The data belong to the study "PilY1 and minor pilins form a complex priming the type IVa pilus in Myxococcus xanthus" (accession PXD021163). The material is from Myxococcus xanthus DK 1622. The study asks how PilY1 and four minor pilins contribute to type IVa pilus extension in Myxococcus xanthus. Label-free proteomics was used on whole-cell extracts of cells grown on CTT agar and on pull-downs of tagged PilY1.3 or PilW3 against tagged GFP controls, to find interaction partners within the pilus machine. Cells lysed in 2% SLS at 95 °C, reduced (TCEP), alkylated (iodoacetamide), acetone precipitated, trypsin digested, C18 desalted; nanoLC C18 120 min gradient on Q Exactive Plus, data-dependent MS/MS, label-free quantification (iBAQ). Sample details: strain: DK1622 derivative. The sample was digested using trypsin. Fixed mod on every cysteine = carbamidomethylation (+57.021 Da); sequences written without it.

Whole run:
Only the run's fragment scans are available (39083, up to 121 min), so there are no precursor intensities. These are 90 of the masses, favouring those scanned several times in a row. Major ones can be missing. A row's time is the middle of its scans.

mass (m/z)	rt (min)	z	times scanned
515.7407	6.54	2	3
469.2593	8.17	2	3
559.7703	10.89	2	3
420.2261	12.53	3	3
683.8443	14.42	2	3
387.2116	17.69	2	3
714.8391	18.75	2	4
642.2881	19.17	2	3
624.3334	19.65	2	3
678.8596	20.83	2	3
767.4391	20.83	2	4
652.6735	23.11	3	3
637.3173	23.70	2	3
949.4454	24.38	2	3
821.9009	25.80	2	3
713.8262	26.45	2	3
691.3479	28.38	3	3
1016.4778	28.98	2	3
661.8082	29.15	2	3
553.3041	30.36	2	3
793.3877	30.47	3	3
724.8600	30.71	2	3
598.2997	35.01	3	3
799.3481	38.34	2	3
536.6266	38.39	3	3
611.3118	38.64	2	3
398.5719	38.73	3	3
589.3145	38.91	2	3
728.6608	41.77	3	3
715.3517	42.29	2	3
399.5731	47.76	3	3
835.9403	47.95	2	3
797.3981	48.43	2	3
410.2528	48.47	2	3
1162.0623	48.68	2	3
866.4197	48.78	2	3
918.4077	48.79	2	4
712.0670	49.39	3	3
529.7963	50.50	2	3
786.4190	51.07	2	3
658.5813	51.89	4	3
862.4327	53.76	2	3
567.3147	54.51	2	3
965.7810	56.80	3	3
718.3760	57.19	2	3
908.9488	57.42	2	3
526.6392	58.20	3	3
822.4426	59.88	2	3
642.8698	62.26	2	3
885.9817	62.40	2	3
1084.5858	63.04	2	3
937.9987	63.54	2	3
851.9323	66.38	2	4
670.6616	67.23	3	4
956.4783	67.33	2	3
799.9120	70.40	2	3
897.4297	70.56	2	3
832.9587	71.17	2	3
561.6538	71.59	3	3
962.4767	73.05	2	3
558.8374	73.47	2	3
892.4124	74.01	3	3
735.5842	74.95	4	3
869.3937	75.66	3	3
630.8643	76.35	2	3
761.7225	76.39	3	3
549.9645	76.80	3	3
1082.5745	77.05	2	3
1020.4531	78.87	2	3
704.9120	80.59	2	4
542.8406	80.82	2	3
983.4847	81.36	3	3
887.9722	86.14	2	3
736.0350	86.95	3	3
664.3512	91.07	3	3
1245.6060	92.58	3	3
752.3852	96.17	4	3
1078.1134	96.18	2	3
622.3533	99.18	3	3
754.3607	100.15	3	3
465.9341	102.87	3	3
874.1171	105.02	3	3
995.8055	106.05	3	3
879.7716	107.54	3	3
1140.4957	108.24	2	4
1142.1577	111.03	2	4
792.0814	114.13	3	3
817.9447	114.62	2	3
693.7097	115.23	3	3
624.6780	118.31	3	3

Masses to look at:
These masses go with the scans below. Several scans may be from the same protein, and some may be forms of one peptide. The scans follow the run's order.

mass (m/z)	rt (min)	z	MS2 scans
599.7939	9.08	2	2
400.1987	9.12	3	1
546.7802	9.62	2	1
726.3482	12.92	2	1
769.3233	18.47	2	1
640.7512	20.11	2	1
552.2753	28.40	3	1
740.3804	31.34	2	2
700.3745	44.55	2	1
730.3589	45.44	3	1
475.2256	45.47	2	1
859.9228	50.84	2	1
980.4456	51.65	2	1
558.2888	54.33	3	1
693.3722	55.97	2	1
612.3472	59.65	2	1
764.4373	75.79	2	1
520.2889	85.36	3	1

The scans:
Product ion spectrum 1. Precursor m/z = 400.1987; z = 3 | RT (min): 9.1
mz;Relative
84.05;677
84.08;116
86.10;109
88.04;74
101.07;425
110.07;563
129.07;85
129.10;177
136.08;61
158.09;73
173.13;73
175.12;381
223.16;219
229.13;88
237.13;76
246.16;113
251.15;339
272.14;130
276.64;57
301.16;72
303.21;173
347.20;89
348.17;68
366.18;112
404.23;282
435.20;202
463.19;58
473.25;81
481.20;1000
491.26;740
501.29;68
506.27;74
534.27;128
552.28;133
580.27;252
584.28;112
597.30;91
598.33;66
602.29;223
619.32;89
Candidate peptides:
1. HLDDVQSGTAR [99%]
Protein: PilZ domain-containing protein (MXAN_5707, Q1D0H8)
Annotated peaks: y1 = 175.12, y2 = 246.16, y3 = 347.20, y4 = 404.23, y5 = 491.26, y6 = 619.32, b2 = 251.15, b3 = 366.18, b4 = 481.20, b5 = 580.27, y1-NH3 = 158.09, y2-NH3 = 229.13, y5-H2O = 473.25, y5-H2O^2 = 237.13, y6-NH3 = 602.29, y6-H2O^2 = 301.16, b3-H2O = 348.17, b4-H2O = 463.19, a2 = 223.16, a5 = 552.28, immonium Q-NH3 = 84.05, immonium L/I = 86.10, immonium D = 88.04, immonium Q = 101.07, immonium H = 110.07

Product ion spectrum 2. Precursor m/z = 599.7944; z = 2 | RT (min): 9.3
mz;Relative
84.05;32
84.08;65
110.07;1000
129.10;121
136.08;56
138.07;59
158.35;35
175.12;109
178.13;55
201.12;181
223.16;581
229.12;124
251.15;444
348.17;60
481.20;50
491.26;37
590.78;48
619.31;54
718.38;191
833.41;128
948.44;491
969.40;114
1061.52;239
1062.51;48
Same neutral mass as scan 1, in a different charge state and at about the same time. Shared peaks include scan 1's b2, b4, y1, y5 and y6.
Candidate peptides:
1. HLDDVQSGTAR [99%]
Protein: PilZ domain-containing protein (MXAN_5707, Q1D0H8)
Annotated peaks: y1 = 175.12, y5 = 491.26, y6 = 619.31, y7 = 718.38, y8 = 833.41, y9 = 948.44, y10 = 1061.52, b2 = 251.15, b4 = 481.20, b3-H2O = 348.17, a2 = 223.16, precursor-H2O^2 = 590.78, LD-CO internal = 201.12, LD internal = 229.12, immonium Q-NH3 = 84.05, immonium H = 110.07

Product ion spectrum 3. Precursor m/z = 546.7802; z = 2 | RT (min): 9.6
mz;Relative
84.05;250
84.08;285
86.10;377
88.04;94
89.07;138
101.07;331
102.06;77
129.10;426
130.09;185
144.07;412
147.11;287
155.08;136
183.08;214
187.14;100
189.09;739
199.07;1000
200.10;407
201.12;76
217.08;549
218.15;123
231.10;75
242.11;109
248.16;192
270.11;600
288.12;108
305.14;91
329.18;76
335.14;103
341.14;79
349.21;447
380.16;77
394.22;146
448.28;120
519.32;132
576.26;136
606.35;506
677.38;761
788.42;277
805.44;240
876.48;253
Candidate peptides:
1. DTAQASAVTTK [99%]
Protein: succinate dehydrogenase (sdhB, Q1D6J0)
Annotated peaks: y1 = 147.11, y2 = 248.16, y3 = 349.21, y4 = 448.28, y5 = 519.32, y6 = 606.35, y7 = 677.38, y8 = 805.44, y9 = 876.48, b2 = 217.08, b3 = 288.12, y1-H2O = 129.10, y1-NH3 = 130.09, y8-NH3 = 788.42, y8-H2O^2 = 394.22, b2-H2O = 199.07, b3-H2O = 270.11, a1 = 88.04, a2 = 189.09, AQ internal = 200.10, VT internal = 201.12, ASAV internal = 329.18, immonium Q-NH3 = 84.05, immonium K-NH3 = 84.08, immonium Q = 101.07

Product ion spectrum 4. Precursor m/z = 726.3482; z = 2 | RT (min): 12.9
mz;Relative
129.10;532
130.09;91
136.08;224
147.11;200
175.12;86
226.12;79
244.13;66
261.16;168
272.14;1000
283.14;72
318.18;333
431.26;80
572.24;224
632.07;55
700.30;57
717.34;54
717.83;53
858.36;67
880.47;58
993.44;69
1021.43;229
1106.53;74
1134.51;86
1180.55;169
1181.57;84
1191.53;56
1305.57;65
Candidate peptides:
1. RN(deam)GQDQGTYLGNK [99%]
Protein: Serine/threonine protein kinase (MXAN_2586, Q1D968)
Annotated peaks: y1 = 147.11, y2 = 261.16, y3 = 318.18, y4 = 431.26, y8 = 880.47, y11 = 1180.55, b2 = 272.14, b5 = 572.24, b6 = 700.30, b8 = 858.36, b9 = 1021.43, b10 = 1134.51, b11 = 1191.53, b12 = 1305.57, y1-H2O = 129.10, y1-NH3 = 130.09, y2-NH3 = 244.13, y10-NH3 = 1106.53, precursor-H2O^2 = 717.34, precursor-NH3^2 = 717.83, immonium Y = 136.08

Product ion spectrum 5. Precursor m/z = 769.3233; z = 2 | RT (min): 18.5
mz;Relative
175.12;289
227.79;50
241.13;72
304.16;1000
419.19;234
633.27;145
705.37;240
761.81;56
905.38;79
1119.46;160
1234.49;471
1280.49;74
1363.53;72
Candidate peptides:
1. TRMEDEELDDER [90%]
Protein: Serine/threonine protein kinase (MXAN_2586, Q1D968)
Annotated peaks: y1 = 175.12, y2 = 304.16, y3 = 419.19, y7 = 905.38, y10 = 1280.49, b5 = 633.27, b9 = 1119.46, b10 = 1234.49, b11 = 1363.53, b2-NH3 = 241.13

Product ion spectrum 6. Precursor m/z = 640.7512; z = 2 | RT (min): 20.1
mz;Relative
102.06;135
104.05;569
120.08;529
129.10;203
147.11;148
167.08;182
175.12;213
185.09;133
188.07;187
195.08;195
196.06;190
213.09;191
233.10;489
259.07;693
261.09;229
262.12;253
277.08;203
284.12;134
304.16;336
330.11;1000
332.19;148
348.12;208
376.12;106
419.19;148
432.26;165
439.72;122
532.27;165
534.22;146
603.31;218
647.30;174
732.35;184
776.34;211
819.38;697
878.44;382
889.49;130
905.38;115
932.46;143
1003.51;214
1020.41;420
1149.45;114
Compared with scan 5, the neutral mass is about 257.14 Da lighter. Recurring here: that scan's y1, y2, y3 and y7. Shifted by that mass: that scan's b5 to 376.12 (b3 here).
Candidate peptides:
1. MEDEELDDER [99%]
Protein: Serine/threonine protein kinase (MXAN_2586, Q1D968)
Annotated peaks: y1 = 175.12, y2 = 304.16, y3 = 419.19, y4 = 534.22, y5 = 647.30, y6 = 776.34, y7 = 905.38, y8 = 1020.41, y9 = 1149.45, b2 = 261.09, b3 = 376.12, a2 = 233.10, a3 = 348.12, immonium E = 102.06, immonium M = 104.05

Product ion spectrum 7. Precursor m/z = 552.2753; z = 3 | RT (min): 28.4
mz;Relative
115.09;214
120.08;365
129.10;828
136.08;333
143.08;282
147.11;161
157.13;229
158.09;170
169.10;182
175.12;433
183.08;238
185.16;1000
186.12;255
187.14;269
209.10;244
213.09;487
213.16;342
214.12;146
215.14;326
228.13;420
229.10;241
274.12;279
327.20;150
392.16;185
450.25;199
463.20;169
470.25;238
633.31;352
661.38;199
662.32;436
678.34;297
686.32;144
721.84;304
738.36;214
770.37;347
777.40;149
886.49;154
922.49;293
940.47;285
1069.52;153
Candidate peptides:
1. IVAAACEGLHYAHSR [99%]
Protein: Serine/threonine protein kinase (MXAN_2586, Q1D968)
Annotated peaks: y1 = 175.12, y4 = 470.25, y5 = 633.31, y6 = 770.37, y8 = 940.47, y9 = 1069.52, y12^2 = 686.32, y13^2 = 721.84, b2 = 213.16, y1-NH3 = 158.09, a2 = 185.16, AAA internal = 214.12, immonium Y = 136.08

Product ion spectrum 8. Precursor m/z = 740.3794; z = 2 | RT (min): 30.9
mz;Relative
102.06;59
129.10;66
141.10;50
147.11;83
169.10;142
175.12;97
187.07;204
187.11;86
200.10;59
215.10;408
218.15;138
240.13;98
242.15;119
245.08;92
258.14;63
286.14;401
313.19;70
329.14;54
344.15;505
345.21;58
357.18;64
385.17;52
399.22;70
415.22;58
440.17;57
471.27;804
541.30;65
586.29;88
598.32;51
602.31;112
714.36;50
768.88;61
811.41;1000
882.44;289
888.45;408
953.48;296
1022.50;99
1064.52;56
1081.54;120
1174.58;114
Candidate peptides:
1. GEVLQAAPGAN(deam)GPAAR [99%]
Protein: PilZ domain-containing protein (MXAN_5707, Q1D0H8)
Annotated peaks: y1 = 175.12, y5 = 471.27, y6 = 586.29, y8 = 714.36, y9 = 811.41, y10 = 882.44, y11 = 953.48, y12 = 1081.54, b2 = 187.07, b3 = 286.14, b4 = 399.22, b6 = 598.32, y12-NH3 = 1064.52, a3 = 258.14, AP-CO internal = 141.10, AP internal = 169.10, QA internal = 200.10, AAP internal = 240.13, LQ internal = 242.15, LQA internal = 313.19, immonium E = 102.06

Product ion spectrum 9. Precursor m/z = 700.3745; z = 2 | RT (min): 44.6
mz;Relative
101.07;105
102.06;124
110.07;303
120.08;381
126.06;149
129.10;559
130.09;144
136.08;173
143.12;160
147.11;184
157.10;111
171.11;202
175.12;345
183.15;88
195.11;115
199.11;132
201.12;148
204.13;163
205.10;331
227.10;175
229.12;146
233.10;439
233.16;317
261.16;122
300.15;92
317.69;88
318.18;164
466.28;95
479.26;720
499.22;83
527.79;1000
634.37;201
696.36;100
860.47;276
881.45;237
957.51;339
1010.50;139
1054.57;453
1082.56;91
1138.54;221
Candidate peptides:
1. TMLPPPEPAPPPR [99%]
Protein: Serine/threonine protein kinase (MXAN_2586, Q1D968)
Annotated peaks: y1 = 175.12, y4 = 466.28, y6 = 634.37, y6^2 = 317.69, y8 = 860.47, y9 = 957.51, y9^2 = 479.26, y10 = 1054.57, y10^2 = 527.79, b2 = 233.10, a2 = 205.10, a3 = 318.18, PP internal = 195.11, PE-CO internal = 199.11, PE internal = 227.10, immonium E = 102.06

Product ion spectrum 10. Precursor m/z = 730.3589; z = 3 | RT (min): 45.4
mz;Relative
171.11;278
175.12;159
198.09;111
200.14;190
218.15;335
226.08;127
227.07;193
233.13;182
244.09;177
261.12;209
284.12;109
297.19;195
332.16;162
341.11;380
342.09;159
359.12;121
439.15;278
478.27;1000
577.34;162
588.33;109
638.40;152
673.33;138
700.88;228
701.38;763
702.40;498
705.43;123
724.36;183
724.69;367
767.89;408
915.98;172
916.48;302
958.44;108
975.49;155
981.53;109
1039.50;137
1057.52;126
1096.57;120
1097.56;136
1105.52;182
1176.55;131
Candidate peptides:
1. QDDPAKPGHFDEFKVPYAK [99%]
Protein: succinate dehydrogenase (sdhB, Q1D6J0)
Annotated peaks: y2 = 218.15, y4 = 478.27, y5 = 577.34, y6 = 705.43, y9 = 1096.57, y13^2 = 767.89, y16^2 = 915.98, b2 = 244.09, b3 = 359.12, y2-H2O = 200.14, b2-H2O = 226.08, b2-NH3 = 227.07, b3-H2O = 341.11, b3-NH3 = 342.09, b4-NH3 = 439.15, precursor-H2O^3 = 724.36, precursor-NH3^3 = 724.69, PY-CO internal = 233.13, PY internal = 261.12, DPA internal = 284.12, PAK internal = 297.19, PYA internal = 332.16, PAKPGH internal = 588.33, y16^2 13C = 916.48

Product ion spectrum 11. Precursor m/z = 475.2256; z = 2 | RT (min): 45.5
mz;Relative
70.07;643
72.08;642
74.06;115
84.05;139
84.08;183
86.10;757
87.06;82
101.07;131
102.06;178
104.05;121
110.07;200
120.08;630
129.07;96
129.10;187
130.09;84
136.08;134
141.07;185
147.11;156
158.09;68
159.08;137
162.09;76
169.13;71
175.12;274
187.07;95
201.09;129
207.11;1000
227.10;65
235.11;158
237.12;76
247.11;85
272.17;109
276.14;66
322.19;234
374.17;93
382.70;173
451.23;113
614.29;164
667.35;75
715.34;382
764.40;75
Candidate peptides:
1. SFTYEFR [99%]
Protein: Serine/threonine protein kinase (MXAN_2586, Q1D968)
Annotated peaks: y1 = 175.12, y2 = 322.19, y3 = 451.23, y4 = 614.29, y5 = 715.34, b2 = 235.11, y1-NH3 = 158.09, a2 = 207.11, immonium T = 74.06, immonium E-H2O = 84.05, immonium E = 102.06, immonium F = 120.08, immonium Y = 136.08

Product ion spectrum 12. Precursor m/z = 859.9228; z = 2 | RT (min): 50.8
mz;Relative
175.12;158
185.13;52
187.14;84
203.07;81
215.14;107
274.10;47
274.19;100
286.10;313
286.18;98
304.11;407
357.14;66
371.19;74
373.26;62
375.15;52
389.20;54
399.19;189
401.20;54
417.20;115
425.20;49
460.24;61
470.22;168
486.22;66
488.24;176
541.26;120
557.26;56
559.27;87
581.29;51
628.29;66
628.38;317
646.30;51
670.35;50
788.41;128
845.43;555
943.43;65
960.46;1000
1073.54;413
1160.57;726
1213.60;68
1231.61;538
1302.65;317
Candidate peptides: none found

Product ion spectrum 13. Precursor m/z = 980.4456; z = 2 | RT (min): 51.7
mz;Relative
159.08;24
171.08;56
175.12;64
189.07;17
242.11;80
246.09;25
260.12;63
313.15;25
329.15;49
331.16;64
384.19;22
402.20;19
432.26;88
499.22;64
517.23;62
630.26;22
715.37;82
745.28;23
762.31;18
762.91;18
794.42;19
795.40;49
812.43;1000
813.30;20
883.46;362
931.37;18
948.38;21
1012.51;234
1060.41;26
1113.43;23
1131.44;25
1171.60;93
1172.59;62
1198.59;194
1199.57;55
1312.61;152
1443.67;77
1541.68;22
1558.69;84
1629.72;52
Candidate peptides:
1. TSAAADMNWEAPPGEASVR [99%]
Protein: Serine/threonine protein kinase (MXAN_2586, Q1D968)
Annotated peaks: y1 = 175.12, y4 = 432.26, y7 = 715.37, y8 = 812.43, y9 = 883.46, y10 = 1012.51, y11 = 1198.59, y13 = 1443.67, y14 = 1558.69, y15 = 1629.72, b3 = 260.12, b4 = 331.16, b5 = 402.20, b6 = 517.23, b8 = 762.31, b9 = 948.38, y8-H2O = 794.42, y8-NH3 = 795.40, y14-NH3 = 1541.68, b2-H2O = 171.08, b3-H2O = 242.11, b4-H2O = 313.15, b5-H2O = 384.19, b6-H2O = 499.22, b7-H2O = 630.26, b8-NH3 = 745.28, b10-NH3 = 1060.41, b11-NH3 = 1131.44, SA internal = 159.08, MN internal = 246.09, AAAD internal = 329.15

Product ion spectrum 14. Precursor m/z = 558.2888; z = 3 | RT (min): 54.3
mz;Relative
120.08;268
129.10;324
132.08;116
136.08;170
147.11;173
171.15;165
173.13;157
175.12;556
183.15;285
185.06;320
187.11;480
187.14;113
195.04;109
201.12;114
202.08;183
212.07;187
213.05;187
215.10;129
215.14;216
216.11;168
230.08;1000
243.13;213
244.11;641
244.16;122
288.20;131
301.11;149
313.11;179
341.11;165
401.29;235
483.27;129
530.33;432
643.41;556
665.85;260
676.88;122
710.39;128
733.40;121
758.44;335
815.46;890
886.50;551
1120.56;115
Candidate peptides:
1. GWVPIDGTHNLGPGPR [90%]
Protein: succinate dehydrogenase (sdhB, Q1D6J0)
Annotated peaks: y1 = 175.12, y5 = 483.27, y7 = 710.39, y11 = 1120.56, y13^2 = 665.85, b2 = 244.11, a2 = 216.11

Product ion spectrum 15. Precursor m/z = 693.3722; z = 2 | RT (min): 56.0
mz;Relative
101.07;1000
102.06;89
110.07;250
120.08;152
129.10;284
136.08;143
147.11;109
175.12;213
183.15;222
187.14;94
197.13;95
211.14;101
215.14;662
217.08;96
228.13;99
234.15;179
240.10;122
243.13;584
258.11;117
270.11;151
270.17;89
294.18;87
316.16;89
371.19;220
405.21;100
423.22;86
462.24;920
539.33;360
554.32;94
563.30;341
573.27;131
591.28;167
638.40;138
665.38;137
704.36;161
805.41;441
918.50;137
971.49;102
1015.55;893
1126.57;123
Candidate peptides:
1. LEQPITLEPMSK [99%]
Protein: succinate dehydrogenase (sdhB, Q1D6J0)
Annotated peaks: y1 = 147.11, y2 = 234.15, y4 = 462.24, y5 = 591.28, y6 = 704.36, y7 = 805.41, y8 = 918.50, y9 = 1015.55, b2 = 243.13, b3 = 371.19, y1-H2O = 129.10, y5-H2O = 573.27, y10-H2O^2 = 563.30, a2 = 215.14, PI-CO internal = 183.15, PI internal = 211.14, EQ-H2O internal = 240.10, EQ internal = 258.11, immonium Q = 101.07, immonium E = 102.06

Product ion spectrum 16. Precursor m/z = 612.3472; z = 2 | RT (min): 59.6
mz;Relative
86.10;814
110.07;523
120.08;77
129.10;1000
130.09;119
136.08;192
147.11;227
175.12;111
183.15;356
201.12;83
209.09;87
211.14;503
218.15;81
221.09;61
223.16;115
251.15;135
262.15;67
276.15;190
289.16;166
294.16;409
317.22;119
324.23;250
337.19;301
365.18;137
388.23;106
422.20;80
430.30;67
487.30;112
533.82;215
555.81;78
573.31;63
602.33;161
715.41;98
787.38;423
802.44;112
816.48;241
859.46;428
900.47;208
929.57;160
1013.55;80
Candidate peptides:
1. LPILPDEVEAK [98%]
Protein: PilZ domain-containing protein (MXAN_5707, Q1D0H8)
Annotated peaks: y1 = 147.11, y2 = 218.15, y7 = 787.38, y8 = 900.47, y9 = 1013.55, y10^2 = 555.81, b2 = 211.14, b3 = 324.23, y1-H2O = 129.10, y1-NH3 = 130.09, y2-NH3 = 201.12, a2 = 183.15, immonium L/I = 86.10
Likely co-fragmented peptide: GVHLGDTILGIK, 2+, precursor 611.86. Ions: b3 = 294.16, y3 = 317.22, y4 = 430.30, y8 = 816.48, y9 = 929.57

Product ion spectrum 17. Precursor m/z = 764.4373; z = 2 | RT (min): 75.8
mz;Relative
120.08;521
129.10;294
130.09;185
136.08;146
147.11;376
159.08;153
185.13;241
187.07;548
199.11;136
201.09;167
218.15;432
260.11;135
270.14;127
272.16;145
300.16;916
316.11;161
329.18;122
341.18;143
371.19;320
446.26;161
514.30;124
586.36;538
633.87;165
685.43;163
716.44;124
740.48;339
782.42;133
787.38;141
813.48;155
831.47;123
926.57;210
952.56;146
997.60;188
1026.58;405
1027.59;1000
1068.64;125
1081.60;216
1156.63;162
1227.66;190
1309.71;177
Candidate peptides:
1. FRLPILPDEVEAK picked at isotope +1 [85%]
Protein: PilZ domain-containing protein (MXAN_5707, Q1D0H8)
Annotated peaks: y1 = 147.11, y2 = 218.15, y4 = 446.26, y7 = 787.38, b6 = 740.48, b8 = 952.56, b9 = 1081.60, b11 = 1309.71, y1-H2O = 129.10, y1-NH3 = 130.09, y3-H2O = 329.18, VEA internal = 300.16, immonium F = 120.08

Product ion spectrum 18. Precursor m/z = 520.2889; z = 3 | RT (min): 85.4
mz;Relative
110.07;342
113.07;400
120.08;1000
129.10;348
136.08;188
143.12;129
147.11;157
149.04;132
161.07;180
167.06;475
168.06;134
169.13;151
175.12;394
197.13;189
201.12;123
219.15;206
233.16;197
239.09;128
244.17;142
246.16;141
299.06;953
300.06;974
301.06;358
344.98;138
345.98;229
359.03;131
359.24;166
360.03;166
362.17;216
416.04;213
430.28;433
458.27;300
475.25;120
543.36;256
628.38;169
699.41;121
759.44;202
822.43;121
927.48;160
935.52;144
Candidate peptides:
1. FVDLPVESELAIAR [99%]
Protein: PilZ domain-containing protein (MXAN_5707, Q1D0H8)
Annotated peaks: y1 = 175.12, y2 = 246.16, y3 = 359.24, y4 = 430.28, y5 = 543.36, y7 = 759.44, b3 = 362.17, b4 = 475.25, a2 = 219.15, immonium F = 120.08

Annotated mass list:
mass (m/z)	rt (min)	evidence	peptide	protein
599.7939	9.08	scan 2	HLDDVQSGTAR	PilZ domain-containing protein (Q1D0H8)
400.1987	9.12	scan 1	HLDDVQSGTAR	PilZ domain-containing protein (Q1D0H8)
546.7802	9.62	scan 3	DTAQASAVTTK	sdhB
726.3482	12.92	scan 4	RN(deam)GQDQGTYLGNK	Serine/threonine protein kinase (Q1D968)
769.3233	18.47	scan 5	TRMEDEELDDER	Serine/threonine protein kinase (Q1D968)
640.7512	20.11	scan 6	MEDEELDDER	Serine/threonine protein kinase (Q1D968)
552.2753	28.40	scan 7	IVAAACEGLHYAHSR	Serine/threonine protein kinase (Q1D968)
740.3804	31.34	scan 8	GEVLQAAPGAN(deam)GPAAR	PilZ domain-containing protein (Q1D0H8)
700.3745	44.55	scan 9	TMLPPPEPAPPPR	Serine/threonine protein kinase (Q1D968)
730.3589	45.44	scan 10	QDDPAKPGHFDEFKVPYAK	sdhB
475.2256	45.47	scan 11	SFTYEFR	Serine/threonine protein kinase (Q1D968)
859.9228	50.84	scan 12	unassigned	-
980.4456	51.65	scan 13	TSAAADMNWEAPPGEASVR	Serine/threonine protein kinase (Q1D968)
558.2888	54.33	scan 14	GWVPIDGTHNLGPGPR	sdhB
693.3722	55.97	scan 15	LEQPITLEPMSK	sdhB
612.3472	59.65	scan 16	LPILPDEVEAK	PilZ domain-containing protein (Q1D0H8)
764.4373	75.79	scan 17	FRLPILPDEVEAK picked at isotope +1	PilZ domain-containing protein (Q1D0H8)
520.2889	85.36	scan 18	FVDLPVESELAIAR	PilZ domain-containing protein (Q1D0H8)

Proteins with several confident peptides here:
- Scans 1, 2, 8, 16, 17 and 18: 5 peptides of PilZ domain-containing protein (MXAN_5707, Q1D0H8). These scans cover residues 80-108 and 111-135 of its 136 residues.
- Scans 3, 10, 14 and 15: 4 peptides of succinate dehydrogenase (sdhB, Q1D6J0). These scans cover residues 2-12, 21-39, 98-109 and 132-147 of its 269 residues.
- Scans 4, 5, 6, 7, 9, 11 and 13: 7 peptides of Serine/threonine protein kinase (MXAN_2586, Q1D968). These scans cover residues 119-133, 344-362, 476-500, 677-683 and 703-715 of its 762 residues.